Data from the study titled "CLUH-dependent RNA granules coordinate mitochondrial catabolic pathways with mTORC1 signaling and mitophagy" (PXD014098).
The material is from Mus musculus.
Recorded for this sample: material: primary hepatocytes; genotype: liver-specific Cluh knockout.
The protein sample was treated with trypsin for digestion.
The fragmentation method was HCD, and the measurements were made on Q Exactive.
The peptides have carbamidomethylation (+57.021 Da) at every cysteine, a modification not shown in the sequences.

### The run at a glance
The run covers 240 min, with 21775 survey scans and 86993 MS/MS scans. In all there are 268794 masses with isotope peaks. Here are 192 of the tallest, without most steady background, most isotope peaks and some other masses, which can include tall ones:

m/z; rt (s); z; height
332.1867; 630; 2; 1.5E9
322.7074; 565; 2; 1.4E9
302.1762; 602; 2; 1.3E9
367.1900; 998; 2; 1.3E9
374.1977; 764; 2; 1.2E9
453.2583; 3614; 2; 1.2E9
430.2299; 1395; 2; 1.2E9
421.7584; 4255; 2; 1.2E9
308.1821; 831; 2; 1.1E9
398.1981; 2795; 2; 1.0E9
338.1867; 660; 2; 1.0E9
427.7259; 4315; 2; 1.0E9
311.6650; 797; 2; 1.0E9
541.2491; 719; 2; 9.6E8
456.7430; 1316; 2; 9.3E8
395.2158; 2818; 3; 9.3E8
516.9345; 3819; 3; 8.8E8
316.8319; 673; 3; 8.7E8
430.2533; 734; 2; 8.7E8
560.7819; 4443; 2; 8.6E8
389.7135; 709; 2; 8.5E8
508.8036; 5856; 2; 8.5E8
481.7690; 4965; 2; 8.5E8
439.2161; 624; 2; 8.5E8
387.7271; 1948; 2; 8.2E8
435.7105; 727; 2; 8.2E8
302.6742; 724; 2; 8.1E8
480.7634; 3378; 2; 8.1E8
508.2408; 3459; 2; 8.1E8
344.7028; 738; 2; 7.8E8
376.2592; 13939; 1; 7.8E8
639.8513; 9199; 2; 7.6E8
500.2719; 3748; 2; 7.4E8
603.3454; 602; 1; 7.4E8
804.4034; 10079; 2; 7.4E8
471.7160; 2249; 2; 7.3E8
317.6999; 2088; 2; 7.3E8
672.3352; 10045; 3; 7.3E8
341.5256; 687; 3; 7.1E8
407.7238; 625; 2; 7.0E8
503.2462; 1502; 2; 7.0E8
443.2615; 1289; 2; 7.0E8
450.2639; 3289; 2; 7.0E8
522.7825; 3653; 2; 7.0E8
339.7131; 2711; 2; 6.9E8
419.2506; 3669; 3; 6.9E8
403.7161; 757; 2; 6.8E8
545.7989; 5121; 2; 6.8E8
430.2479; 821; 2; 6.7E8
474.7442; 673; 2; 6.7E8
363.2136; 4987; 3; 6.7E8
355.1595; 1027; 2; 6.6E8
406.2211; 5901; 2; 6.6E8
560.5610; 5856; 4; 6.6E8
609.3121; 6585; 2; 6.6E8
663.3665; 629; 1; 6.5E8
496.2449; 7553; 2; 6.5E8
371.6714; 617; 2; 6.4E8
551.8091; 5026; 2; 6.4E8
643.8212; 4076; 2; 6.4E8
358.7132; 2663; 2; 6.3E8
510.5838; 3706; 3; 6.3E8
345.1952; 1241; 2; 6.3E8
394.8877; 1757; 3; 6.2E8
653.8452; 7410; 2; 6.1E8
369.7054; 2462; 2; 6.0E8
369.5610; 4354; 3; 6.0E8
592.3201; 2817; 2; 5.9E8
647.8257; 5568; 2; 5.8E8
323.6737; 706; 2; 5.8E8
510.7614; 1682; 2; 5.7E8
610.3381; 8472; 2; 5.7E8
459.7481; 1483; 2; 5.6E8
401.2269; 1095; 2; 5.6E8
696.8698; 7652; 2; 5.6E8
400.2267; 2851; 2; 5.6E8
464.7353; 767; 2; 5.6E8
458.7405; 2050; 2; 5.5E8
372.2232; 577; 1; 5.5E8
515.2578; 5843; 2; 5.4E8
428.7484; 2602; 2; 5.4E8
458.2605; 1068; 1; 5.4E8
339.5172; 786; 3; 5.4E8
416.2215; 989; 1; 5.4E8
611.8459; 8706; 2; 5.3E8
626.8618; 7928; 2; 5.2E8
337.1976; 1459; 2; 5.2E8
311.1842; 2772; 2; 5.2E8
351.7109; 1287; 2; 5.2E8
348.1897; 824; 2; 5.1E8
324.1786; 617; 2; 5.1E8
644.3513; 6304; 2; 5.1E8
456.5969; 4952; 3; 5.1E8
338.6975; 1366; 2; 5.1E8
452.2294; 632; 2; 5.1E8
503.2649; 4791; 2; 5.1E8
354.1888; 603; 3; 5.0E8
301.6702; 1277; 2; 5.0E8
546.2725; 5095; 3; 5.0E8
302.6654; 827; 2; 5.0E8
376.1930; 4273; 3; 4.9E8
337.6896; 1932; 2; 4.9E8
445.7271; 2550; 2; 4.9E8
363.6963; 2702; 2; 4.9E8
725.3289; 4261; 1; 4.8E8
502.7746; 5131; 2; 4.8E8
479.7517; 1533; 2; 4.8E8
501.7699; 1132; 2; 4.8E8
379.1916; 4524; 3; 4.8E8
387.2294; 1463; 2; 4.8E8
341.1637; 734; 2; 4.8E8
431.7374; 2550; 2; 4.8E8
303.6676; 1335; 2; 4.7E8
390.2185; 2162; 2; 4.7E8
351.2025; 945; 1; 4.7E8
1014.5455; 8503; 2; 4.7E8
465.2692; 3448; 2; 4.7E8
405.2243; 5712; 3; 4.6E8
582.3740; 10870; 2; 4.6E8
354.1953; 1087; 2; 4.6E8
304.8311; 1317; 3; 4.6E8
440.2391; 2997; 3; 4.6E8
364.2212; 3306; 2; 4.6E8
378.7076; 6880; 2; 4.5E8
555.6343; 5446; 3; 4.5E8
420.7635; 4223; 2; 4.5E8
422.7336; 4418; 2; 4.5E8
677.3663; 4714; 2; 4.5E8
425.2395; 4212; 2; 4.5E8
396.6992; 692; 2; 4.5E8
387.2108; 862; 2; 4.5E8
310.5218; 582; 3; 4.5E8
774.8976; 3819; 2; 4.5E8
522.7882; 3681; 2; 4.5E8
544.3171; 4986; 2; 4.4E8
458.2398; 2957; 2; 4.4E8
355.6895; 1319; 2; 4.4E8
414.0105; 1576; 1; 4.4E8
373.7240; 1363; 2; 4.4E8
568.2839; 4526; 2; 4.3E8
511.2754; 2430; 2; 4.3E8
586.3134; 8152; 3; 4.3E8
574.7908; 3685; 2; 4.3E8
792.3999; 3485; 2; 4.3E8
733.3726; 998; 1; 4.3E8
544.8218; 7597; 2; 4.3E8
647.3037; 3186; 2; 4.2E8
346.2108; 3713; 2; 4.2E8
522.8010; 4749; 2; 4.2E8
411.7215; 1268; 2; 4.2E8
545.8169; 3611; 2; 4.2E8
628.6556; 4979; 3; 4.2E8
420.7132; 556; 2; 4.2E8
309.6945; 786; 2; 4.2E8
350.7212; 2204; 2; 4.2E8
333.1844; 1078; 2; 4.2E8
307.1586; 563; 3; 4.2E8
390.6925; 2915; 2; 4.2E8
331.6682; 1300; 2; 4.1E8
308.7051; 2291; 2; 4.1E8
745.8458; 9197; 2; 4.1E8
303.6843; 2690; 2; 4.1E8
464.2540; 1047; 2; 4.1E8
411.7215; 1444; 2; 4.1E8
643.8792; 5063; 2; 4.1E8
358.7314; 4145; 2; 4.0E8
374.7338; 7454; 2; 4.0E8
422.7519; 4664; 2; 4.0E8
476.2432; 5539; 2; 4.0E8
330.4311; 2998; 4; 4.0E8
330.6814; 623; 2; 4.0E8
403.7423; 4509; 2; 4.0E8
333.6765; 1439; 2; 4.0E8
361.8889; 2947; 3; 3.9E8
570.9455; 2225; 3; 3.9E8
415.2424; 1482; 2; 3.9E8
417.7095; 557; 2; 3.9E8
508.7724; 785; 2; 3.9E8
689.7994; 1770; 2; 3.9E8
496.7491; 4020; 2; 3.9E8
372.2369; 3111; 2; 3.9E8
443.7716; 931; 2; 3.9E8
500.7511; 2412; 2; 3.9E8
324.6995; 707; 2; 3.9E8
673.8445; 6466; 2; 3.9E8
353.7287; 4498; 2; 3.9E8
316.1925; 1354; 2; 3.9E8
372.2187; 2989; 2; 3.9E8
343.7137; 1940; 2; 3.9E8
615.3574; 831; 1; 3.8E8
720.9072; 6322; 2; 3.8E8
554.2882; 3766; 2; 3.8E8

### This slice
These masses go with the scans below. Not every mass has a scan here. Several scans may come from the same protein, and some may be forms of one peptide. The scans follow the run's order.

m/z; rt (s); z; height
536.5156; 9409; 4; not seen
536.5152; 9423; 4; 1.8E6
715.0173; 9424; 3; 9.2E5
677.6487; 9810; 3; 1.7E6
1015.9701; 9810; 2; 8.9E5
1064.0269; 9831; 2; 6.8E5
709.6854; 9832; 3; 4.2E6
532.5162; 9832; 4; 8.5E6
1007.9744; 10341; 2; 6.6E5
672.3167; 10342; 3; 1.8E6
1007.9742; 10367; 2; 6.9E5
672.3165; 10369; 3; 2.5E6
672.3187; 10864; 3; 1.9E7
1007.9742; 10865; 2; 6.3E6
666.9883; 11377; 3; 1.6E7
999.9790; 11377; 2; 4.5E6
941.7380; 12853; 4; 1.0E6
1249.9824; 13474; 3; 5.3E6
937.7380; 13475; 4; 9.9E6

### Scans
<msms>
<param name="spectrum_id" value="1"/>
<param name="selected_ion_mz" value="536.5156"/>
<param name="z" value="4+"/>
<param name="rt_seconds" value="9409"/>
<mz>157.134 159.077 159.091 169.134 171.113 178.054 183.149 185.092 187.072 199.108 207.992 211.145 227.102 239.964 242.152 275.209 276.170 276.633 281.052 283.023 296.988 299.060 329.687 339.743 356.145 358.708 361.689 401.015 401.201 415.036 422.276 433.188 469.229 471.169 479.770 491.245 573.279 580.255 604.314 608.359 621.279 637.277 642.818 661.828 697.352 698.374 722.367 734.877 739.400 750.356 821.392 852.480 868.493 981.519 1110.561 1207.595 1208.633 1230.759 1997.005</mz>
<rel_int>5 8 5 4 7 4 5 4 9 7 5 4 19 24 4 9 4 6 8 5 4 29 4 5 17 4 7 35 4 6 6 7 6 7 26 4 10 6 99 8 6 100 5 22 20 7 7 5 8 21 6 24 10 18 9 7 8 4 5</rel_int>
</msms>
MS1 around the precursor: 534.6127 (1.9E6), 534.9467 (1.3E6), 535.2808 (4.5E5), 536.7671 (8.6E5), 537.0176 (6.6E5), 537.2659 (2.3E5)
Explained peaks:
- y2 +KK, 275.209
- y3 +F, 422.276
- y4 +W, 608.359
- y5 +M, 739.400
- y6 +I, 852.480
- y7 +E, 981.519
- y8 +E, 1110.561
- y9 +P, 1207.595
- y9 2+, 604.314
- y10 2+ +D, 661.828
- y11 2+ +A, 697.352
- b3 +M[Oxidation]RE, 433.188
- b4 +F, 580.255
- b5 +G, 637.277
- b6 +I, 750.356
- b7 +A, 821.392
- y5-NH3, 722.367
- y5-NH3 2+, 361.689
- b5-CH4SO, 573.279
- int. AD-CO, 159.077
- int. GI, 171.113
- int. AD, 187.072
- int. PE-CO, 199.108
- int. PE, 227.102
- int. GIA, 242.152
- int. FK, 276.170
- int. PEE, 356.145
- int. PEEI, 469.229
- int. DPEE, 471.169
- imm. W, 159.091
Sequence: M[Oxidation]REFGIADPEEIMWFKK
Confidence: 99%
Other possibilities: n/a
From: Peroxisomal acyl-coenzyme A oxidase 1 (Acox1, Q9R0H0)

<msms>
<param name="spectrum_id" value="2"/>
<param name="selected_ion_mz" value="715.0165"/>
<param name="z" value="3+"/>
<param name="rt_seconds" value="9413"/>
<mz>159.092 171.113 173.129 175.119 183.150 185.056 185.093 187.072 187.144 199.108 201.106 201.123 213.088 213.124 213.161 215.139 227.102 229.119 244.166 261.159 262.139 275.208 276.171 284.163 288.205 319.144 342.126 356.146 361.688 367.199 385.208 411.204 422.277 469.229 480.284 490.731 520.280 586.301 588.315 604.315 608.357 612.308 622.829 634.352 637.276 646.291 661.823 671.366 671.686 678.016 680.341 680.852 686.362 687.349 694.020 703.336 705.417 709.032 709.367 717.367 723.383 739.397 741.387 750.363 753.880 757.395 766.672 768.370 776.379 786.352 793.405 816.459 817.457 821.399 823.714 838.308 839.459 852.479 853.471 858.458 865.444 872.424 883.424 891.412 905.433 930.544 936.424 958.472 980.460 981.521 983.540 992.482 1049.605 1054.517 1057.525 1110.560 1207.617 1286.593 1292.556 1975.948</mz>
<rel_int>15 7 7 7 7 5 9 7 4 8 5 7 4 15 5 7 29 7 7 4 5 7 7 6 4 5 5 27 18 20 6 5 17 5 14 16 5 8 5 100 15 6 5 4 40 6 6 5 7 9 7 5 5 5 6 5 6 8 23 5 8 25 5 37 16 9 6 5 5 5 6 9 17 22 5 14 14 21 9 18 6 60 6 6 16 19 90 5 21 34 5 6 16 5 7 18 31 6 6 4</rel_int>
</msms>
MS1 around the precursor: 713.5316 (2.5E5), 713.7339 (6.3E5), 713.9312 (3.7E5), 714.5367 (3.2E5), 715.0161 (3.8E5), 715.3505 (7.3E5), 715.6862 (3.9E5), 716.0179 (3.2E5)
Same neutral mass as scan 1, at another charge and at about the same time. Shared peaks include scan 1's y4, y5, y6, y7, y8, y9, y9 2+ and y10 2+.
Explained peaks:
- y2 +KK, 275.208
- y3 +F, 422.277
- y4 +W, 608.357
- y5 +M, 739.397
- y6 +I, 852.479
- y7 +E, 981.521
- y8 +E, 1110.560
- y9 +P, 1207.617
- y9 2+, 604.315
- y10 2+ +D, 661.823
- y12 2+ +IA, 753.880
- b5, 637.276
- b5 2+, 319.144
- b6 +I, 750.363
- b7 +A, 821.399
- b7 2+, 411.204
- b8 +D, 936.424
- b11 2+ +PEE, 646.291
- y5-NH3 2+, 361.688
- b6-CH4SO, 686.362
- b7-CH4SO, 757.395
- b8-CH4SO, 872.424
- a7, 793.405
- int. GI, 171.113
- int. DP-CO, 185.093
- int. AD, 187.072
- int. PE-CO, 199.108
- int. DP, 213.088
- int. PE, 227.102
- int. FK, 276.171
- int. PEE, 356.146
- int. PEEI, 469.229
- int. PEEIMW, 786.352
- imm. W, 159.092
Sequence: M[Oxidation]REFGIADPEEIMWFKK
Confidence: 99%
Other possibilities: n/a
From: Peroxisomal acyl-coenzyme A oxidase 1 (Acox1, Q9R0H0)

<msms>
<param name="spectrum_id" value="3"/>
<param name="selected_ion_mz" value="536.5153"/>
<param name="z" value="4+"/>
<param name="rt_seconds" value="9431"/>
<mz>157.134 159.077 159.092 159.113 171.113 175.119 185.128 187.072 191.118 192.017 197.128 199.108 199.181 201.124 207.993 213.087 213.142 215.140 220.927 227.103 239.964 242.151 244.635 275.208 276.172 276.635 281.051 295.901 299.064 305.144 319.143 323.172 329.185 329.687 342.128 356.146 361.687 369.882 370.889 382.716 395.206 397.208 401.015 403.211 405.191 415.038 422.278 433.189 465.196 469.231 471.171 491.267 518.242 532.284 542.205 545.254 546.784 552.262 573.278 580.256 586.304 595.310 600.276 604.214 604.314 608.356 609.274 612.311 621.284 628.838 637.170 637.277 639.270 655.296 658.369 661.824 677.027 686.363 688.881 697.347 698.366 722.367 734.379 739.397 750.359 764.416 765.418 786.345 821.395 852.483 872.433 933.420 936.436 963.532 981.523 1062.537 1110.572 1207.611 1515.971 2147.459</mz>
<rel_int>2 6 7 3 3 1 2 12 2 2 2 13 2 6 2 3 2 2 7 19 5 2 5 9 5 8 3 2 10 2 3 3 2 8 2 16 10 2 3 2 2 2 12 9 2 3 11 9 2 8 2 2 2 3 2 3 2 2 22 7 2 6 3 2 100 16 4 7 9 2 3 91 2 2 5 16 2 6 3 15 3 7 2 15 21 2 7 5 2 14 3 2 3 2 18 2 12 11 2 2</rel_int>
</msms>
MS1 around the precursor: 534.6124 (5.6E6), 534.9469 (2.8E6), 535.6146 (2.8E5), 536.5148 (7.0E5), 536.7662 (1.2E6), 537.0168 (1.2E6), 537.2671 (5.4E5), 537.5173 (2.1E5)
Same precursor as scan 1 and at about the same time. Shared peaks include that scan's y5, y6, y7, y8, y9, y9 2+, y10 2+ and y11 2+.
Explained peaks:
- y2 +KK, 275.208
- y3 +F, 422.278
- y4 +W, 608.356
- y5 +M, 739.397
- y6 +I, 852.483
- y7 +E, 981.523
- y7 2+, 491.267
- y8 +E, 1110.572
- y9 +P, 1207.611
- y9 2+, 604.314
- y9 3+, 403.211
- y10 2+ +D, 661.824
- y11 2+ +A, 697.347
- b3 +M[Oxidation]RE, 433.189
- b4 +F, 580.256
- b5 +G, 637.277
- b5 2+, 319.143
- b6 +I, 750.359
- b7 +A, 821.395
- y5-NH3, 722.367
- y5-NH3 2+, 361.687
- y8-H2O 2+, 546.784
- y9-H2O 2+, 595.310
- b5-CH4SO, 573.278
- b6-CH4SO, 686.363
- b8-CH4SO, 872.433
- a3, 405.191
- a4, 552.262
- int. IA-CO, 157.134
- int. AD-CO, 159.077
- int. GI, 171.113
- int. IA, 185.128
- int. AD, 187.072
- int. PE-CO, 199.108
- int. DP, 213.087
- int. PE, 227.103
- int. GIA, 242.151
- int. FK, 276.172
- int. DPE, 342.128
- int. PEE, 356.146
- int. IADP, 397.208
- int. MWF, 465.196
- int. PEEI, 469.231
- int. DPEE, 471.171
- imm. W, 159.092
Sequence: M[Oxidation]REFGIADPEEIMWFKK
Confidence: 99%
Other possibilities: n/a
From: Peroxisomal acyl-coenzyme A oxidase 1 (Acox1, Q9R0H0)

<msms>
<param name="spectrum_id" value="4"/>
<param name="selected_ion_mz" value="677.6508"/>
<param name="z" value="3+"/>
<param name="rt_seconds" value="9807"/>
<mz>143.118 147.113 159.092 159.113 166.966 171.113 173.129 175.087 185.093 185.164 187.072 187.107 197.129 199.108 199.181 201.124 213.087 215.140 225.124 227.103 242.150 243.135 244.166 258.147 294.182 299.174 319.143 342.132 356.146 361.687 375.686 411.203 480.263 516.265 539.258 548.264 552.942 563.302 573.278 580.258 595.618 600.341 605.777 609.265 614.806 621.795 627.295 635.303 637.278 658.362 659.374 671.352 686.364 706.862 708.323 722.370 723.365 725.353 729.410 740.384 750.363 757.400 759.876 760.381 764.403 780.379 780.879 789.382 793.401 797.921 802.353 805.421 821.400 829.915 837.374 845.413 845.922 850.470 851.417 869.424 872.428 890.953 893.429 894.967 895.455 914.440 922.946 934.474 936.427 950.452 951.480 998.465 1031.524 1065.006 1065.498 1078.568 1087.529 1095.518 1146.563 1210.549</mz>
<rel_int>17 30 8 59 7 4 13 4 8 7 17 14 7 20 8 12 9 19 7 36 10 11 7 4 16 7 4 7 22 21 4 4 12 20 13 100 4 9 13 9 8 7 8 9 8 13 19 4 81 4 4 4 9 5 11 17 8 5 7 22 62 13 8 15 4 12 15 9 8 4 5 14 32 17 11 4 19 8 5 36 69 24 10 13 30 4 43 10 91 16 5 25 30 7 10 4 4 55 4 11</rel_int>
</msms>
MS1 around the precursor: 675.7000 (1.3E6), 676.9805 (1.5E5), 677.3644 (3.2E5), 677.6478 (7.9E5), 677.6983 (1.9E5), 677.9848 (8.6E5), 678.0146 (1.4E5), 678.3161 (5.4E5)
Compared with scan 2, the neutral mass is about 112.10 Da lighter. Recurring here: scan 2's b5, b5 2+, b6, b7, b7 2+ and b8. Shifted by that mass: that scan's y5 to 627.295 (y4 here), y6 to 740.384 (y5 here), y7 to 869.424 (y6 here), y8 to 998.465 (y7 here), y9 to 1095.518 (y8 here).
Explained peaks:
- y1 +K, 147.113
- y2 +F, 294.182
- y3 +W, 480.263
- y4 +M[Oxidation], 627.295
- y5 +I, 740.384
- y6 +E, 869.424
- y7 +E, 998.465
- y8 +P, 1095.518
- y8 2+, 548.264
- y9 +D, 1210.549
- y9 2+, 605.777
- b4, 580.258
- b5 +G, 637.278
- b5 2+, 319.143
- b6 +I, 750.363
- b6 2+, 375.686
- b7 +A, 821.400
- b7 2+, 411.203
- b8 +D, 936.427
- y4-CH4SO, 563.302
- y6-CH4SO, 805.421
- y6-H2O, 851.417
- y7-CH4SO, 934.474
- y8-CH4SO, 1031.524
- y8-CH4SO 2+, 516.265
- y8-H2O 2+, 539.258
- b5-CH4SO, 573.278
- b6-CH4SO, 686.364
- b7-CH4SO, 757.400
- b8-CH4SO, 872.428
- a6, 722.370
- a7, 793.401
- int. GI-CO, 143.118
- int. GI, 171.113
- int. DP-CO, 185.093
- int. AD, 187.072
- int. PE-CO, 199.108
- int. DP, 213.087
- int. EI-CO, 215.140
- int. EI-H2O, 225.124
- int. PE, 227.103
- int. GIA, 242.150
- int. EI, 243.135
- int. DPE, 342.132
- int. PEE, 356.146
- imm. W, 159.092
Sequence: M[Oxidation]REFGIADPEEIM[Oxidation]WFK
Confidence: 99%
Other possibilities: n/a
From: Peroxisomal acyl-coenzyme A oxidase 1 (Acox1, Q9R0H0)

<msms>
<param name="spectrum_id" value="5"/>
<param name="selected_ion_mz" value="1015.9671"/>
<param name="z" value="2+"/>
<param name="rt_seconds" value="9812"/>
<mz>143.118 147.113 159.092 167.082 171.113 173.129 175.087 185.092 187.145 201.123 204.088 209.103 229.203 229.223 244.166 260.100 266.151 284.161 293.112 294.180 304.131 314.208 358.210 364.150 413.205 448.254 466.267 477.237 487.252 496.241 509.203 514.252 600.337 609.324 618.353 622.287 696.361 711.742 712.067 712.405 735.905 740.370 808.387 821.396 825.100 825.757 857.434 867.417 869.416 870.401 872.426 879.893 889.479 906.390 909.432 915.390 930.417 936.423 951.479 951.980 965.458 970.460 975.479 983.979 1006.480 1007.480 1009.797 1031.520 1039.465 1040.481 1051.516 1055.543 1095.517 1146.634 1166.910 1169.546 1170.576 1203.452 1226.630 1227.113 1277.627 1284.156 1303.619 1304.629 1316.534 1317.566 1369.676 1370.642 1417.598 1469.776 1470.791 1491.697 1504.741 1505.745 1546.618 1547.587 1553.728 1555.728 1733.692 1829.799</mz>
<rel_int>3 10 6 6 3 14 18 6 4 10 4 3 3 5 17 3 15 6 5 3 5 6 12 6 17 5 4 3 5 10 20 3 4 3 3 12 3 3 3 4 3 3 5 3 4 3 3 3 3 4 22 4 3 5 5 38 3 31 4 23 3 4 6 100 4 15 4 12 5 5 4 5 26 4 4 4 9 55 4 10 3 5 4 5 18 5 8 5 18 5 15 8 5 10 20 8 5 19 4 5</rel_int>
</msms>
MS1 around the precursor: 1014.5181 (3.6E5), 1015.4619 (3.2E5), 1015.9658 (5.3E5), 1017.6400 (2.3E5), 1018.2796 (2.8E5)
The same neutral mass as scan 4, at another charge and at about the same time. Recurring here: scan 4's b7, b8, y1, y2, y5, y6 and y8.
Explained peaks:
- y1 +K, 147.113
- y2 +F, 294.180
- y5 +IM[Oxidation]W, 740.370
- y6 +E, 869.416
- y8 +PE, 1095.517
- b7, 821.396
- b8 +D, 936.423
- y8-CH4SO, 1031.520
- b8-CH4SO, 872.426
- imm. W, 159.092
Sequence: M[Oxidation]REFGIADPEEIM[Oxidation]WFK
Confidence: 90%
Other possibilities: n/a
From: Peroxisomal acyl-coenzyme A oxidase 1 (Acox1, Q9R0H0)

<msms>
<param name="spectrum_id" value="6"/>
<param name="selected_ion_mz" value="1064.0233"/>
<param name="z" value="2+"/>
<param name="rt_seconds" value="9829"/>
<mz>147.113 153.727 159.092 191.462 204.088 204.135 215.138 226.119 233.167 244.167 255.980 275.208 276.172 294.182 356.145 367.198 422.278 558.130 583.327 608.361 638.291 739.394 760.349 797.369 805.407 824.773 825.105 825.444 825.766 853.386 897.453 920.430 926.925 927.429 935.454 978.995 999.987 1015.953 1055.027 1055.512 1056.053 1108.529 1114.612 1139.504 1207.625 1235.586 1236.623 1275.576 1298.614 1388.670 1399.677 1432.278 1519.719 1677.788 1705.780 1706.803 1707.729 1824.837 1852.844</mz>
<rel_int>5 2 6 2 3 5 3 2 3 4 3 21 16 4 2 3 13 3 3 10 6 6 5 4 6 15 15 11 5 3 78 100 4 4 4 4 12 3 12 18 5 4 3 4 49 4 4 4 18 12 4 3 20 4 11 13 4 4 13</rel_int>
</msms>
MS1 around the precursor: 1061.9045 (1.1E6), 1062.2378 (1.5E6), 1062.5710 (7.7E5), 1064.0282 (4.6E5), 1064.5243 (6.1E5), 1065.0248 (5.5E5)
Relative to scan 2, this peptide measures about 16.00 Da lighter. Shared peaks include that scan's y2, y3, y4, y5 and y9. Moved by the same mass, divided by the ion's charge: that scan's b7 to 805.407, b8 to 920.430, b11 2+ to 638.291.
Explained peaks:
- y1 +K, 147.113
- y2 +K, 275.208
- y3 +F, 422.278
- y4 +W, 608.361
- y5 +M, 739.394
- y9, 1207.625
- b7, 805.407
- b8 +D, 920.430
- b11 +PEE, 1275.576
- b11 2+, 638.291
- b12 +I, 1388.670
- b13 +M, 1519.719
- b13 2+, 760.349
- b14 +W, 1705.780
- b14 2+, 853.386
- b15 +F, 1852.844
- b15 2+, 926.925
- a14, 1677.788
- precursor-H2O 2+, 1055.027
- precursor-NH3 2+, 1055.512
- int. FK, 276.172
- int. PEE, 356.145
- imm. W, 159.092
- b15 2+ isotope, 927.429
Sequence: MREFGIADPEEIMWFKK
Confidence: 99%
Other possibilities: n/a
From: Peroxisomal acyl-coenzyme A oxidase 1 (Acox1, Q9R0H0)

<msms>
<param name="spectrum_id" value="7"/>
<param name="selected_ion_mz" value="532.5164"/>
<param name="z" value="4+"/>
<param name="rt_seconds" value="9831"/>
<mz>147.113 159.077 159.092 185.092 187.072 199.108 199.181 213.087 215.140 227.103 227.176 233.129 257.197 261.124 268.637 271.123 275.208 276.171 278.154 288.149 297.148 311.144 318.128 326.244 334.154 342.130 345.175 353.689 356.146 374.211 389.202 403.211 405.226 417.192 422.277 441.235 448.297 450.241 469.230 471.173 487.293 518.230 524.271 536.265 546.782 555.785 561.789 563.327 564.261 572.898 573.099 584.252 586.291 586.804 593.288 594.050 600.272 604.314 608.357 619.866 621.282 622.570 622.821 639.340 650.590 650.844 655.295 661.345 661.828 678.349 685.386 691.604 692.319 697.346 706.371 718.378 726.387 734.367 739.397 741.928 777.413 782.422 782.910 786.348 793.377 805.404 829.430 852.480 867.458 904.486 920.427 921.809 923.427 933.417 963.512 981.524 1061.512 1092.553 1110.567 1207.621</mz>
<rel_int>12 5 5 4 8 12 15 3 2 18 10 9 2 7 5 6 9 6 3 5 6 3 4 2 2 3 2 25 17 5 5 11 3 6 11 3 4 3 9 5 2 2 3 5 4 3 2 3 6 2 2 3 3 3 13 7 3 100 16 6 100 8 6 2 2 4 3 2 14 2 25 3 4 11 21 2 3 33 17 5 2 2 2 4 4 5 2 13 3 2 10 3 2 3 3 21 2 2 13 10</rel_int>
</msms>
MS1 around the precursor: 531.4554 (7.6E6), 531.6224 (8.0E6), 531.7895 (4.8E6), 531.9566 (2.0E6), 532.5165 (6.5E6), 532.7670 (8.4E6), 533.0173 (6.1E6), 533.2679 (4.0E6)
Same neutral mass as scan 6, at another charge and at about the same time. Recurring here: scan 6's b7, b8, y1, y2, y3, y4, y5 and y9.
Explained peaks:
- y1 +K, 147.113
- y2 +K, 275.208
- y3 +F, 422.277
- y4 +W, 608.357
- y5 +M, 739.397
- y6 +I, 852.480
- y7 +E, 981.524
- y8 +E, 1110.567
- y8 2+, 555.785
- y9 +P, 1207.621
- y9 2+, 604.314
- y10 2+ +D, 661.828
- y11 2+ +A, 697.346
- b2 +MR, 288.149
- b3 +E, 417.192
- b4 +F, 564.261
- b5 +G, 621.282
- b5 2+, 311.144
- b6 +I, 734.367
- b7 +A, 805.404
- b8 +D, 920.427
- y2-H2O, 257.197
- y7-H2O, 963.512
- y8-H2O, 1092.553
- y8-H2O 2+, 546.782
- b2-NH3, 271.123
- a4, 536.265
- a5, 593.288
- a6, 706.371
- a7, 777.413
- int. AD-CO, 159.077
- int. DP-CO, 185.092
- int. AD, 187.072
- int. PE-CO, 199.108
- int. DP, 213.087
- int. PE, 227.103
- int. FK, 276.171
- int. MW, 318.128
- int. WF, 334.154
- int. DPE, 342.130
- int. PEE, 356.146
- int. PEEI, 469.230
- int. DPEE, 471.173
- int. PEEIM, 600.272
- int. PEEIMW, 786.348
- imm. W, 159.092
Sequence: MREFGIADPEEIMWFKK
Confidence: 99%
Other possibilities: n/a
From: Peroxisomal acyl-coenzyme A oxidase 1 (Acox1, Q9R0H0)

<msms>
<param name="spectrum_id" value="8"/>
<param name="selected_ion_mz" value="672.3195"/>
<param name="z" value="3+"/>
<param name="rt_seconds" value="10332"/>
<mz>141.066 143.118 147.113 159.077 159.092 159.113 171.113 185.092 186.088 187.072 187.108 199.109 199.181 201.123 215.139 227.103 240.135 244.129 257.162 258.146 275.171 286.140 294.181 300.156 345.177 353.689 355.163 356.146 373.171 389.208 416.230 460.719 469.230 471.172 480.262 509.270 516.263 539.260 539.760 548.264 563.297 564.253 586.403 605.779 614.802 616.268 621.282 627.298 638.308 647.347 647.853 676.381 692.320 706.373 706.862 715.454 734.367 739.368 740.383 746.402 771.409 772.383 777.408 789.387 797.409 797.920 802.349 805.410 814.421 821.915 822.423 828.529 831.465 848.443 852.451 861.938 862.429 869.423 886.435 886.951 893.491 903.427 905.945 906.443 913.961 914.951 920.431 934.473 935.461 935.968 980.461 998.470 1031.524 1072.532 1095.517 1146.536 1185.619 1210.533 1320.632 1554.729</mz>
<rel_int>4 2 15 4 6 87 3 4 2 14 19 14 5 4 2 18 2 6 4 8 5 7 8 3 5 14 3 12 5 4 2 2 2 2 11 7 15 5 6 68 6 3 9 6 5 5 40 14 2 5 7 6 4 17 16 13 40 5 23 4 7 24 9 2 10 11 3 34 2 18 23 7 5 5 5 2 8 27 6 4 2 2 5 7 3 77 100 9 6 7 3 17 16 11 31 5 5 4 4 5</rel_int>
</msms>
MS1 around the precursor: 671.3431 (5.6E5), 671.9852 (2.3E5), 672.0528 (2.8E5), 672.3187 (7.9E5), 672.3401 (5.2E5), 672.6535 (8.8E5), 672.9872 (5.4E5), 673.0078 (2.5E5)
Against scan 5, this peptide measures about 15.98 Da lighter. Recurring here: that scan's y1, y2, y5, y6 and y8. Moved by the same mass: that scan's b7 to 805.410, b8 to 920.431.
Explained peaks:
- y1 +K, 147.113
- y2 +F, 294.181
- y3 +W, 480.262
- y4 +M[Oxidation], 627.298
- y5 +I, 740.383
- y6 +E, 869.423
- y7 +E, 998.470
- y8 +P, 1095.517
- y8 2+, 548.264
- y9 +D, 1210.533
- y9 2+, 605.779
- b5, 621.282
- b6 +I, 734.367
- b7 +A, 805.410
- b8 +D, 920.431
- b8 2+, 460.719
- b10 +PE, 1146.536
- y4-CH4SO, 563.297
- y5-CH4SO, 676.381
- y7-CH4SO, 934.473
- y7-H2O, 980.461
- y8-CH4SO, 1031.524
- y8-CH4SO 2+, 516.263
- y8-H2O 2+, 539.260
- a6, 706.373
- a7, 777.408
- int. IAD, 300.156
- int. PEE, 356.146
- int. PEEI, 469.230
- int. DPEE, 471.172
- int. PEEIM[Oxidation], 616.268
- int. PEEIM[Oxidation]W, 802.349
- imm. W, 159.092
- y8-H2O 2+ isotope, 539.760
Sequence: MREFGIADPEEIM[Oxidation]WFK
Confidence: 99%
Other possibilities: n/a
From: Peroxisomal acyl-coenzyme A oxidase 1 (Acox1, Q9R0H0)

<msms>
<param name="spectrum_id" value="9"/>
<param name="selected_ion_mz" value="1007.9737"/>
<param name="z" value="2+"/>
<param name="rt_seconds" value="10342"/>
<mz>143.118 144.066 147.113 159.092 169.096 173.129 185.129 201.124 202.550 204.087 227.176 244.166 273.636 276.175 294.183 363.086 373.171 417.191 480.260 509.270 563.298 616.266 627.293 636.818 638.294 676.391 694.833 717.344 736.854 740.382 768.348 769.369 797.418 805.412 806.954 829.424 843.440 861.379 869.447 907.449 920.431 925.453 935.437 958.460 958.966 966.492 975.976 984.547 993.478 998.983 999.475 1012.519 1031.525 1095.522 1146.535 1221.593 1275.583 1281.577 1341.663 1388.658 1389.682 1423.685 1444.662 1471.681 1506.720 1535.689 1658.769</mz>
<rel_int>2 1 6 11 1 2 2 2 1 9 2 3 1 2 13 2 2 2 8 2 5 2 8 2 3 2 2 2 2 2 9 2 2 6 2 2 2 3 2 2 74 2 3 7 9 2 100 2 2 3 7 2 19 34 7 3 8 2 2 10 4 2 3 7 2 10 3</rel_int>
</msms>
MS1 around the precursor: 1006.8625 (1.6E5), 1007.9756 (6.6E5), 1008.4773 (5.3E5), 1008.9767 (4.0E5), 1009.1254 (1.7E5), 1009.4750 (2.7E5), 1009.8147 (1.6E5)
The same neutral mass as scan 8, in a different charge state and at about the same time. Shared peaks include that scan's b8, b10, y1, y2, y3, y4, y5 and y8.
Explained peaks:
- y1 +K, 147.113
- y2 +F, 294.183
- y3 +W, 480.260
- y4 +M[Oxidation], 627.293
- y5 +I, 740.382
- y8 +PEE, 1095.522
- y10 +AD, 1281.577
- b3 +MRE, 417.191
- b7, 805.412
- b8 +D, 920.431
- b10 +PE, 1146.535
- b11 +E, 1275.583
- b11 2+, 638.294
- b12 +I, 1388.658
- b12 2+, 694.833
- b13 +M[Oxidation], 1535.689
- b13 2+, 768.348
- b14 2+ +W, 861.379
- y4-CH4SO, 563.298
- y8-CH4SO, 1031.525
- b6-NH3, 717.344
- precursor-CH4SO 2+, 975.976
- precursor-H2O 2+, 998.983
- precursor-NH3 2+, 999.475
- int. IA, 185.129
- int. PEEIM[Oxidation], 616.266
- imm. W, 159.092
Sequence: MREFGIADPEEIM[Oxidation]WFK
Confidence: 99%
Other possibilities: n/a
From: Peroxisomal acyl-coenzyme A oxidase 1 (Acox1, Q9R0H0)

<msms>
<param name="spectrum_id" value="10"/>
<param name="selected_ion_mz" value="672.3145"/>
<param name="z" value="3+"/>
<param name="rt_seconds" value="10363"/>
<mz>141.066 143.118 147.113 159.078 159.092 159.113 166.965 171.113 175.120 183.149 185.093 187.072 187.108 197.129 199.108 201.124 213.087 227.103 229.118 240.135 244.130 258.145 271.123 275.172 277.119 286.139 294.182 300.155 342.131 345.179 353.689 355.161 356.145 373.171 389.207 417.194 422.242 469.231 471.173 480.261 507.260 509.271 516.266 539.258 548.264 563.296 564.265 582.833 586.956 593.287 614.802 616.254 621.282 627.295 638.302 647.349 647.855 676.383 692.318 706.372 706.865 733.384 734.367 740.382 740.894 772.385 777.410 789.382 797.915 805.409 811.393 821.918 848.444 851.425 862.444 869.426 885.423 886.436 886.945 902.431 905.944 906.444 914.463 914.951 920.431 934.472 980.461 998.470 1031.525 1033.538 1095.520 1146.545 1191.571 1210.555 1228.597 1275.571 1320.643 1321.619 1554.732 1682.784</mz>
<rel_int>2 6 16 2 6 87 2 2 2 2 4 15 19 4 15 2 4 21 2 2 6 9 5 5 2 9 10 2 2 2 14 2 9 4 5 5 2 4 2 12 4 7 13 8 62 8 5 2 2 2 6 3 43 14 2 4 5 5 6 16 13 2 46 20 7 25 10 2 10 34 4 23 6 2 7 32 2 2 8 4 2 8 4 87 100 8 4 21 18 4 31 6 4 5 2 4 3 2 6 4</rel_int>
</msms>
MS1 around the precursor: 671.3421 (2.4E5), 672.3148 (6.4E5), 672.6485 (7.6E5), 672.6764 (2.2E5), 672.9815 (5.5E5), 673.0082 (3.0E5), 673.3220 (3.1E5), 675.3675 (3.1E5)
The same neutral mass as scan 9, at another charge and at about the same time. Shared peaks include scan 9's b8, b11, y1, y2, y3, y4, y5 and y8.
Explained peaks:
- y1 +K, 147.113
- y2 +F, 294.182
- y3 +W, 480.261
- y4 +M[Oxidation], 627.295
- y5 +I, 740.382
- y6 +E, 869.426
- y7 +E, 998.470
- y8 +P, 1095.520
- y8 2+, 548.264
- y9 +D, 1210.555
- b3 +MRE, 417.194
- b4 +F, 564.265
- b5 +G, 621.282
- b6 +I, 734.367
- b7 +A, 805.409
- b8 +D, 920.431
- b11 +PEE, 1275.571
- y4-CH4SO, 563.296
- y5-CH4SO, 676.383
- y7-CH4SO, 934.472
- y7-H2O, 980.461
- y8-CH4SO, 1031.525
- y8-CH4SO 2+, 516.266
- y8-H2O 2+, 539.258
- y9-CH4SO, 1146.545
- b2-NH3, 271.123
- a5, 593.287
- a6, 706.372
- a7, 777.410
- int. GI-CO, 143.118
- int. AD-CO, 159.078
- int. GI, 171.113
- int. DP-CO, 185.093
- int. AD, 187.072
- int. PE-CO, 199.108
- int. DP, 213.087
- int. PE, 227.103
- int. EF, 277.119
- int. IAD, 300.155
- int. DPE, 342.131
- int. PEE, 356.145
- int. PEEI, 469.231
- int. DPEE, 471.173
- imm. W, 159.092
Sequence: MREFGIADPEEIM[Oxidation]WFK
Confidence: 90%
Other possibilities: n/a
From: Peroxisomal acyl-coenzyme A oxidase 1 (Acox1, Q9R0H0)
Probable second peptide in the scan: SVGEVMAIGRTFEESFQK, 3+, precursor 672.34. Ions: b2 187.108, b3 244.130, y2 275.172, b4 373.171, y3 422.242, y4 509.271, y10 1228.597

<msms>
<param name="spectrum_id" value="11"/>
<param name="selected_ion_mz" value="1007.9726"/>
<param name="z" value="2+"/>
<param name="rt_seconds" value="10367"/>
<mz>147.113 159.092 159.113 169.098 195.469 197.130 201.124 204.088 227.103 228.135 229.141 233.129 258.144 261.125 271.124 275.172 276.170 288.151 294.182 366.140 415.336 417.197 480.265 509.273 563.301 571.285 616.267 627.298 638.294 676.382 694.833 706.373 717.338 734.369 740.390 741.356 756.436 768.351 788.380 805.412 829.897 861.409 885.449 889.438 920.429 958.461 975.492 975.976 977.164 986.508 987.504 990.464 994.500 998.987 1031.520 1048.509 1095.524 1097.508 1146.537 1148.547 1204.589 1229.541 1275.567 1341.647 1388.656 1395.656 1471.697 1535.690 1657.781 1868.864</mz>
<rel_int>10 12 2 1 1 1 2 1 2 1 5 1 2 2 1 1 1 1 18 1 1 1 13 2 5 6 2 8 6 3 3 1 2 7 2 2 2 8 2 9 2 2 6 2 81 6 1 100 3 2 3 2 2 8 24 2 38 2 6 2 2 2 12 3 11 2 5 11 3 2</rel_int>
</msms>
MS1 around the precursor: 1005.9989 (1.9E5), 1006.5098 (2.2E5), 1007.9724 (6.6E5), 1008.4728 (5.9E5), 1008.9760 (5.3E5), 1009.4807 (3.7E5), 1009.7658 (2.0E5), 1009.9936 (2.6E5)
Same precursor as scan 9 and at about the same time. The peaks in common include scan 9's b13, b13 2+, y1, y2, y3, y4, y5 and y8.
Explained peaks:
- y1 +K, 147.113
- y2 +F, 294.182
- y3 +W, 480.265
- y4 +M[Oxidation], 627.298
- y5 +I, 740.390
- y8 +PEE, 1095.524
- b2 +MR, 288.151
- b3 +E, 417.197
- b6 +FGI, 734.369
- b7 +A, 805.412
- b8 +D, 920.429
- b10 +PE, 1146.537
- b11 +E, 1275.567
- b11 2+, 638.294
- b12 +I, 1388.656
- b12 2+, 694.833
- b13 +M[Oxidation], 1535.690
- b13 2+, 768.351
- b15 +WF, 1868.864
- y2-H2O, 276.170
- y4-CH4SO, 563.301
- y5-CH4SO, 676.382
- y8-CH4SO, 1031.520
- b2-NH3, 271.124
- b6-NH3, 717.338
- b7-NH3, 788.380
- b13-CH4SO, 1471.697
- b14-CH4SO, 1657.781
- a6, 706.373
- precursor-CH4SO 2+, 975.976
- precursor-H2O 2+, 998.987
- int. PE, 227.103
- int. PEEIM[Oxidation], 616.267
- imm. W, 159.092
Sequence: MREFGIADPEEIM[Oxidation]WFK
Confidence: 99%
Other possibilities: n/a
From: Peroxisomal acyl-coenzyme A oxidase 1 (Acox1, Q9R0H0)

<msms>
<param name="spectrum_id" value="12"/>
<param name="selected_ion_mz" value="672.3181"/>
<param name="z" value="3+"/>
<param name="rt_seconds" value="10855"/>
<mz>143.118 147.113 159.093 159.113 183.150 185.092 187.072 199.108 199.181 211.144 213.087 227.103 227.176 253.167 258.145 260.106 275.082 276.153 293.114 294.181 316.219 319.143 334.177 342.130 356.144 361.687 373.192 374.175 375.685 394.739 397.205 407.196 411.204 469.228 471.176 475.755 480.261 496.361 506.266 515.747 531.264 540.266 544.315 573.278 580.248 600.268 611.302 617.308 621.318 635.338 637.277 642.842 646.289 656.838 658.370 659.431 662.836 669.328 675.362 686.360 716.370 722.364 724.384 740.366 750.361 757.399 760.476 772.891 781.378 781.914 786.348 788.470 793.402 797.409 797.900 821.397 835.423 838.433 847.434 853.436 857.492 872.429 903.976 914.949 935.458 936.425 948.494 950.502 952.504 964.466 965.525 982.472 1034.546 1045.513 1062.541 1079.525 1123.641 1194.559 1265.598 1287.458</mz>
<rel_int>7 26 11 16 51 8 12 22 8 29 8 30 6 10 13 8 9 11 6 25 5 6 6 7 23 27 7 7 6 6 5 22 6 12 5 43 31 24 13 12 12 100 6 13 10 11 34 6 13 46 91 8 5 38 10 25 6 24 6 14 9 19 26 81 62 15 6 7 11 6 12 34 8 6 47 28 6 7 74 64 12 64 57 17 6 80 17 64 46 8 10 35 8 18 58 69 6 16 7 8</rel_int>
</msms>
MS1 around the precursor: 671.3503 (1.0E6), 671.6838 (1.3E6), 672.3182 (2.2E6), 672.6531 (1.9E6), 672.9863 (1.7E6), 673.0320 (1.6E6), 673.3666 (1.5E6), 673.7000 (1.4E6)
Same neutral mass as scan 9, in a different charge state, but 9 min later. A modification may sit on another residue here, which would move the fragments between the two sites. Recurring here: scan 9's y1, y2 and y3.
Explained peaks:
- y1 +K, 147.113
- y2 +F, 294.181
- y3 +W, 480.261
- y4 +M, 611.302
- y5 +I, 724.384
- y6 +E, 853.436
- y7 +E, 982.472
- y8 +P, 1079.525
- y8 2+, 540.266
- y9 +D, 1194.559
- y10 +A, 1265.598
- b5, 637.277
- b5 2+, 319.143
- b6 +I, 750.361
- b6 2+, 375.685
- b7 +A, 821.397
- b7 2+, 411.204
- b8 +D, 936.425
- b11 2+ +PEE, 646.289
- y6-H2O, 835.423
- y7-H2O, 964.466
- y8-H2O 2+, 531.264
- b5-CH4SO, 573.278
- b6-CH4SO, 686.360
- b7-CH4SO, 757.399
- b8-CH4SO, 872.429
- a2, 276.153
- a6, 722.364
- a7, 793.402
- int. DPE, 342.130
- int. PEE, 356.144
- int. EIM, 374.175
- int. PEEI, 469.228
- int. DPEE, 471.176
- int. PEEIM, 600.268
- int. PEEIMW, 786.348
- imm. W, 159.093
Sequence: M[Oxidation]REFGIADPEEIMWFK
Confidence: 99%
Other possibilities: n/a
From: Peroxisomal acyl-coenzyme A oxidase 1 (Acox1, Q9R0H0)
Probable second peptide in the scan: LRLLYECNPIAYVMEK, 3+, precursor 671.35. Ions: y3 407.196, b4 496.361, y4 506.266, y5 669.328, y6 740.366, b6 788.470, b7 948.494, y8 950.502, b8 1062.541

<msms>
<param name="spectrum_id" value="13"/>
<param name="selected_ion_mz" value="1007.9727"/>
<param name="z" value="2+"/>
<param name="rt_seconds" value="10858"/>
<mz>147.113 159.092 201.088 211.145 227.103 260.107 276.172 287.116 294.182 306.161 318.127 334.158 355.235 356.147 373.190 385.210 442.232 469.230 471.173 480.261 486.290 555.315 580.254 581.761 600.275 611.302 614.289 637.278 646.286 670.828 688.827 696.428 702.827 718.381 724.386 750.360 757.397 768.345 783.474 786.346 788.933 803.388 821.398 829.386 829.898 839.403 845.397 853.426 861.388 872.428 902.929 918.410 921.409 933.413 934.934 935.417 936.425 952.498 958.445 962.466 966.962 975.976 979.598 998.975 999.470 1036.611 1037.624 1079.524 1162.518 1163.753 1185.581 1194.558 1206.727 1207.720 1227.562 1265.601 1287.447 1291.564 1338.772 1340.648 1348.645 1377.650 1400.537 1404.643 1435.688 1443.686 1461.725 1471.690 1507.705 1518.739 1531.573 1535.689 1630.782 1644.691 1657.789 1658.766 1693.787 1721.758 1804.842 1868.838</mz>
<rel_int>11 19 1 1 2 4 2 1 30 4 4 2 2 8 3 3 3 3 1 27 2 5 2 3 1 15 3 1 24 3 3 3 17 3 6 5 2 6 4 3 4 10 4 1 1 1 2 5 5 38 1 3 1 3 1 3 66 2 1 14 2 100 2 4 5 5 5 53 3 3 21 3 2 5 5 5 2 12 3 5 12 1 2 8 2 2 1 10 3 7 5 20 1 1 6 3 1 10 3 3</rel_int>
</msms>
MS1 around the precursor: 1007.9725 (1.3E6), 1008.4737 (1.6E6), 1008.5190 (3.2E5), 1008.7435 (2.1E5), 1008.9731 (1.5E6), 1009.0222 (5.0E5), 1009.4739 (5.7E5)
Same precursor as scan 11, but 8 min later. A modification may sit on another residue here, which would move the fragments between the two sites. Recurring here: that scan's b13, b13 2+, b15, y1, y2 and y3.
Explained peaks:
- y1 +K, 147.113
- y2 +F, 294.182
- y3 +W, 480.261
- y4 +M, 611.302
- y5 +I, 724.386
- y6 +E, 853.426
- y8 +PE, 1079.524
- y9 +D, 1194.558
- y12 +GIA, 1435.688
- b4, 580.254
- b5 +G, 637.278
- b6 +I, 750.360
- b7 +A, 821.398
- b8 +D, 936.425
- b10 +PE, 1162.518
- b10 2+, 581.761
- b11 +E, 1291.564
- b11 2+, 646.286
- b12 +I, 1404.643
- b12 2+, 702.827
- b13 +M, 1535.689
- b13 2+, 768.345
- b14 +W, 1721.758
- b14 2+, 861.388
- b15 +F, 1868.838
- y2-H2O, 276.172
- y14-H2O, 1693.787
- b2-NH3, 287.116
- b7-CH4SO, 757.397
- b7-H2O, 803.388
- b8-CH4SO, 872.428
- b8-H2O, 918.410
- b11-CH4SO, 1227.562
- b12-CH4SO, 1340.648
- b13-CH4SO, 1471.690
- b15-CH4SO, 1804.842
- precursor-CH4SO 2+, 975.976
- precursor-H2O 2+, 998.975
- precursor-NH3 2+, 999.470
- int. PE, 227.103
- int. WF-CO, 306.161
- int. MW, 318.127
- int. WF, 334.158
- int. PEE, 356.147
- int. PEEI, 469.230
- int. DPEE, 471.173
- int. PEEIM, 600.275
- int. PEEIMW, 786.346
- imm. W, 159.092
Sequence: M[Oxidation]REFGIADPEEIMWFK
Confidence: 99%
Other possibilities: n/a
From: Peroxisomal acyl-coenzyme A oxidase 1 (Acox1, Q9R0H0)

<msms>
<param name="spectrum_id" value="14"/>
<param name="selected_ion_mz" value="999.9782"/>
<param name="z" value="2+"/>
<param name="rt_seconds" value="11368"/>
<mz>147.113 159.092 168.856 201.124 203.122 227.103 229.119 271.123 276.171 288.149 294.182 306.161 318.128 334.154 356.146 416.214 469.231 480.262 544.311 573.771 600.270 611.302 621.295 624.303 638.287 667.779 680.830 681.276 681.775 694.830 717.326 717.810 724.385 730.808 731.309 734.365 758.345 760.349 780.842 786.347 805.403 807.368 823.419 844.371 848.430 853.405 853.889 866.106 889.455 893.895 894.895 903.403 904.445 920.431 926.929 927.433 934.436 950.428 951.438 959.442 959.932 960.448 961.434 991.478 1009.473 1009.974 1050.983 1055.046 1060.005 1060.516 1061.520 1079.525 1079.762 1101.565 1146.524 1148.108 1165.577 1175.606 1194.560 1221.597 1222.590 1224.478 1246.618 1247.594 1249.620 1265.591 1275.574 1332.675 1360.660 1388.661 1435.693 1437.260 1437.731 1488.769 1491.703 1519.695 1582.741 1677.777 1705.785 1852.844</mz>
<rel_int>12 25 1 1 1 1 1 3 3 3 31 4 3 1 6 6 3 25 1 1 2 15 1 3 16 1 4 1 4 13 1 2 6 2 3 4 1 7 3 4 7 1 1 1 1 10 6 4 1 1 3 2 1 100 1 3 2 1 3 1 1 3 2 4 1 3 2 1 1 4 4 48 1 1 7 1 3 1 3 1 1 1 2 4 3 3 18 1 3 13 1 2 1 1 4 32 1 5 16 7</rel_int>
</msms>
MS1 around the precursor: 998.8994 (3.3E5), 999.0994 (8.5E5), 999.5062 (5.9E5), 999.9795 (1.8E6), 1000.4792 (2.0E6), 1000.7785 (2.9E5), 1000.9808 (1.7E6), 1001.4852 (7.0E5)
Compared with scan 10, the neutral mass is about 15.98 Da lighter. Shared peaks include that scan's b6, b7, b8, b11, y1, y2 and y3. Moved by the same mass: scan 10's y4 to 611.302, y5 to 724.385, y8 to 1079.525, y9 to 1194.560.
Explained peaks:
- y1 +K, 147.113
- y2 +F, 294.182
- y3 +W, 480.262
- y4 +M, 611.302
- y5 +I, 724.385
- y8 +PEE, 1079.525
- y9 +D, 1194.560
- y10 +A, 1265.591
- y12 +GI, 1435.693
- b2 +MR, 288.149
- b6, 734.365
- b7 +A, 805.403
- b8 +D, 920.431
- b10 +PE, 1146.524
- b10 2+, 573.771
- b11 +E, 1275.574
- b11 2+, 638.287
- b12 +I, 1388.661
- b12 2+, 694.830
- b13 +M, 1519.695
- b13 2+, 760.349
- b14 +W, 1705.785
- b15 +F, 1852.844
- b15 2+, 926.929
- y2-H2O, 276.171
- y8-H2O, 1061.520
- y10-H2O, 1247.594
- y11-H2O, 1360.660
- y11-H2O 2+, 680.830
- b2-NH3, 271.123
- b8-NH3, 903.403
- a13, 1491.703
- a14, 1677.777
- precursor-NH3 2+, 991.478
- int. PE, 227.103
- int. WF-CO, 306.161
- int. MW, 318.128
- int. WF, 334.154
- int. PEE, 356.146
- int. PEEI, 469.231
- int. PEEIM, 600.270
- int. PEEIMW, 786.347
- imm. W, 159.092
Sequence: MREFGIADPEEIMWFK
Confidence: 99%
Other possibilities: n/a
From: Peroxisomal acyl-coenzyme A oxidase 1 (Acox1, Q9R0H0)

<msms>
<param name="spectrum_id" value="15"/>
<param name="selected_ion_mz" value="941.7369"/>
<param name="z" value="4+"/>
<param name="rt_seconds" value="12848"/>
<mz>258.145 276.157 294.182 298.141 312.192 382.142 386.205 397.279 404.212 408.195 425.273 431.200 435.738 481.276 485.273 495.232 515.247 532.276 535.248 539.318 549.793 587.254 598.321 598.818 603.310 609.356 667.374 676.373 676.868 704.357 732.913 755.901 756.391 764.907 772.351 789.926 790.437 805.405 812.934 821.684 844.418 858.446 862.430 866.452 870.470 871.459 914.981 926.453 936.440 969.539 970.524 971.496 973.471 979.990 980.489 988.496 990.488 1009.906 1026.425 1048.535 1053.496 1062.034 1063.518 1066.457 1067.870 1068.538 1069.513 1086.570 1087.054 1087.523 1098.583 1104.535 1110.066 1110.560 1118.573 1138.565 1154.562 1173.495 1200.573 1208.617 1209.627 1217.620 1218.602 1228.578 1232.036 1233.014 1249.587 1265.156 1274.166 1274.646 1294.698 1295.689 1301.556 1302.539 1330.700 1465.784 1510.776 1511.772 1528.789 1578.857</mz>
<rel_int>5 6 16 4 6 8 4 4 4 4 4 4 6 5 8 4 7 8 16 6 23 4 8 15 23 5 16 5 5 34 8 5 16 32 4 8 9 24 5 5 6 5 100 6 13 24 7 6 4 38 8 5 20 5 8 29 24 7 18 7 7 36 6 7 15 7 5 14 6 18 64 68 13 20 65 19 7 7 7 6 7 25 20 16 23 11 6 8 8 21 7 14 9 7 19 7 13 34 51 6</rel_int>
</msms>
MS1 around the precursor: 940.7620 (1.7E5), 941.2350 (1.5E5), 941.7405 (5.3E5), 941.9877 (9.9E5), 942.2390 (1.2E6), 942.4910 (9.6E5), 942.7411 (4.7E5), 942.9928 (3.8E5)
Explained peaks:
- y2 +EK, 276.157
- y3 +Q, 404.212
- y4 +Q, 532.276
- y5 +A, 603.310
- y6 +T, 704.357
- y7 +T, 805.405
- y8 +G, 862.430
- y9 +Q, 990.488
- y10 +N, 1104.535
- y11 +L, 1217.620
- y12 +L, 1330.700
- y14 +PT, 1528.789
- y14 2+, 764.907
- b5, 609.356
- b7 +NF, 870.470
- b7 2+, 435.738
- b8 +V, 969.539
- b8 2+, 485.273
- b9 +E, 1098.583
- b9 2+, 549.793
- b10 2+ +P, 598.321
- b11 +V, 1294.698
- b12 2+ +G, 676.373
- b13 2+ +L, 732.913
- b14 +N, 1578.857
- b14 2+, 789.926
- b15 2+ +Y, 871.459
- b16 2+ +S, 914.981
- b17 2+ +M[Oxidation], 988.496
- b18 2+ +F, 1062.034
- b19 2+ +I, 1118.573
- b22 2+ +PTL, 1274.166
- y2-H2O, 258.145
- y3-H2O, 386.205
- y4-NH3, 515.247
- y8-H2O, 844.418
- y9-NH3, 973.471
- y14-H2O, 1510.776
- y14-NH3, 1511.772
- y14-H2O 2+, 755.901
- y14-NH3 2+, 756.391
- y15-NH3 2+, 812.934
- b17-NH3 2+, 979.990
- b19-NH3 2+, 1110.066
- b21-H2O 2+, 1208.617
- b22-H2O 2+, 1265.156
- int. IPT-H2O, 294.182
- int. IPT, 312.192
- int. SM[Oxidation]F, 382.142
- int. M[Oxidation]FI, 408.195
- int. PVGLN, 481.276
- int. SM[Oxidation]FI, 495.232
- int. PTLLN, 539.318
- b17-NH3 2+ isotope, 980.489
- b19-NH3 2+ isotope, 1110.560
Sequence: KLHMVNFVEPVGLNYSM[Oxidation]FIPTLLNQGTTAQQEK
Confidence: 99%
Other possibilities: n/a
From: Peroxisomal acyl-coenzyme A oxidase 1 (Acox1, Q9R0H0)

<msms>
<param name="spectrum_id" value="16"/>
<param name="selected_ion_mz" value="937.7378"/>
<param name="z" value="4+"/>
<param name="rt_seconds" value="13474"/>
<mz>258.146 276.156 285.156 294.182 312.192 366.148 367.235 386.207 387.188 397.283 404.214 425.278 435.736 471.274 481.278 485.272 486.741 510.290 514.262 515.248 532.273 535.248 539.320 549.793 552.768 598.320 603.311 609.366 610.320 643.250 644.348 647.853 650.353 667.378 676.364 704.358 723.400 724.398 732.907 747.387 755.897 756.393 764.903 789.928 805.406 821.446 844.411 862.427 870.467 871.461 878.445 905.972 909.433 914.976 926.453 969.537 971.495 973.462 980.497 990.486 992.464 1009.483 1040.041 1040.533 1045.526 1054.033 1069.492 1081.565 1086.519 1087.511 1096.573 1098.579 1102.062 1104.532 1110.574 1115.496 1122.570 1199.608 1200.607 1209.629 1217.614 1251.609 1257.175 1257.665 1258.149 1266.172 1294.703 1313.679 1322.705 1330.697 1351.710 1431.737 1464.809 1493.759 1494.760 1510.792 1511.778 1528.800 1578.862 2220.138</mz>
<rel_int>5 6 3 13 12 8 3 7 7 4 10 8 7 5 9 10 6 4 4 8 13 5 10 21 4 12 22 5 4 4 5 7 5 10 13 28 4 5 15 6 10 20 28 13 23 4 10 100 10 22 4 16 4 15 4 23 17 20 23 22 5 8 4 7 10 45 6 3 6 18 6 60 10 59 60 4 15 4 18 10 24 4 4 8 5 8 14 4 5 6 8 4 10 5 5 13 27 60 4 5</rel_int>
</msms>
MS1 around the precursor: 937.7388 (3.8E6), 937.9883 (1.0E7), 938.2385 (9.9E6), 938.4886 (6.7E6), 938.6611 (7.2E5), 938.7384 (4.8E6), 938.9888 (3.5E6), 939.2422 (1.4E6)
Relative to scan 15, this peptide measures about 16.00 Da lighter. The peaks in common include scan 15's y7, y8, y9, y10, y11, y12, y14 and y14 2+. Moved by the same mass, divided by the ion's charge: scan 15's b17 2+ to 980.497, b18 2+ to 1054.033, b19 2+ to 1110.574, b22 2+ to 1266.172.
Explained peaks:
- y2 +EK, 276.156
- y3 +Q, 404.214
- y4 +Q, 532.273
- y5 +A, 603.311
- y6 +T, 704.358
- y7 +T, 805.406
- y8 +G, 862.427
- y9 +Q, 990.486
- y10 +N, 1104.532
- y10 2+, 552.768
- y11 +L, 1217.614
- y12 +L, 1330.697
- y13 +T, 1431.737
- y14 +P, 1528.800
- y14 2+, 764.903
- y15 2+ +I, 821.446
- b4, 510.290
- b6 +VN, 723.400
- b7 +F, 870.467
- b7 2+, 435.736
- b8 +V, 969.537
- b8 2+, 485.272
- b9 +E, 1098.579
- b9 2+, 549.793
- b10 2+ +P, 598.320
- b11 +V, 1294.703
- b11 2+, 647.853
- b12 +G, 1351.710
- b12 2+, 676.364
- b13 +L, 1464.809
- b13 2+, 732.907
- b14 +N, 1578.862
- b14 2+, 789.928
- b15 2+ +Y, 871.461
- b16 2+ +S, 914.976
- b16 3+, 610.320
- b17 2+ +M, 980.497
- b18 2+ +F, 1054.033
- b19 +I, 2220.138
- b19 2+, 1110.574
- b21 2+ +PT, 1209.629
- b22 2+ +L, 1266.172
- b23 2+ +L, 1322.705
- y2-H2O, 258.146
- y3-H2O, 386.207
- y3-NH3, 387.188
- y4-H2O, 514.262
- y4-NH3, 515.248
- y8-H2O, 844.411
- y9-NH3, 973.462
- y9-H2O 2+, 486.741
- y10-H2O, 1086.519
- y10-NH3, 1087.511
- y11-H2O, 1199.608
- y12-NH3, 1313.679
- y14-H2O, 1510.792
- y14-NH3, 1511.778
- y14-H2O 2+, 755.897
- y14-NH3 2+, 756.393
- b13-NH3 2+, 724.398
- b16-H2O 2+, 905.972
- b17-H2O 2+, 971.495
- b18-NH3 2+, 1045.526
- b19-NH3 2+, 1102.062
- int. GLN, 285.156
- int. IPT-H2O, 294.182
- int. IPT, 312.192
- int. SMF, 366.148
- int. PVGL, 367.235
- int. IPTL, 425.278
- int. PVGLN, 481.278
- int. PTLLN, 539.320
- int. PTLLNQ, 667.378
Sequence: KLHMVNFVEPVGLNYSMFIPTLLNQGTTAQQEK
Confidence: 99%
Other possibilities: n/a
From: Peroxisomal acyl-coenzyme A oxidase 1 (Acox1, Q9R0H0)

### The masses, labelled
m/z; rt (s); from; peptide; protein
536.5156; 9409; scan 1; M[Oxidation]REFGIADPEEIMWFKK; Acox1
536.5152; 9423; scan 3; M[Oxidation]REFGIADPEEIMWFKK; Acox1
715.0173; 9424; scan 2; M[Oxidation]REFGIADPEEIMWFKK; Acox1
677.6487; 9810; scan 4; M[Oxidation]REFGIADPEEIM[Oxidation]WFK; Acox1
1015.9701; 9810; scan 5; M[Oxidation]REFGIADPEEIM[Oxidation]WFK; Acox1
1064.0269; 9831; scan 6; MREFGIADPEEIMWFKK; Acox1
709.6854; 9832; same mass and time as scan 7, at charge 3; MREFGIADPEEIMWFKK; Acox1
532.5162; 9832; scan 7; MREFGIADPEEIMWFKK; Acox1
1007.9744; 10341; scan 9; MREFGIADPEEIM[Oxidation]WFK; Acox1
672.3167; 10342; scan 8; MREFGIADPEEIM[Oxidation]WFK; Acox1
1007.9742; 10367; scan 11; MREFGIADPEEIM[Oxidation]WFK; Acox1
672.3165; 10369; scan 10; MREFGIADPEEIM[Oxidation]WFK; Acox1
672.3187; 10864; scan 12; M[Oxidation]REFGIADPEEIMWFK; Acox1
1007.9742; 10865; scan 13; M[Oxidation]REFGIADPEEIMWFK; Acox1
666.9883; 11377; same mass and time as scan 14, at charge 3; MREFGIADPEEIMWFK; Acox1
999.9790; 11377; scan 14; MREFGIADPEEIMWFK; Acox1
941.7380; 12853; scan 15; KLHMVNFVEPVGLNYSM[Oxidation]FIPTLLNQGTTAQQEK; Acox1
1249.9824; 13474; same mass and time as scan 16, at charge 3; KLHMVNFVEPVGLNYSMFIPTLLNQGTTAQQEK; Acox1
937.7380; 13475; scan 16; KLHMVNFVEPVGLNYSMFIPTLLNQGTTAQQEK; Acox1

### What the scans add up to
- Scans 1, 2, 3, 4, 5, 6, 7, 8, 9, 10, 11, 12, 13, 14, 15 and 16: 3 peptides of Peroxisomal acyl-coenzyme A oxidase 1 (Acox1, Q9R0H0). These scans cover residues 74-122 of its 661 residues.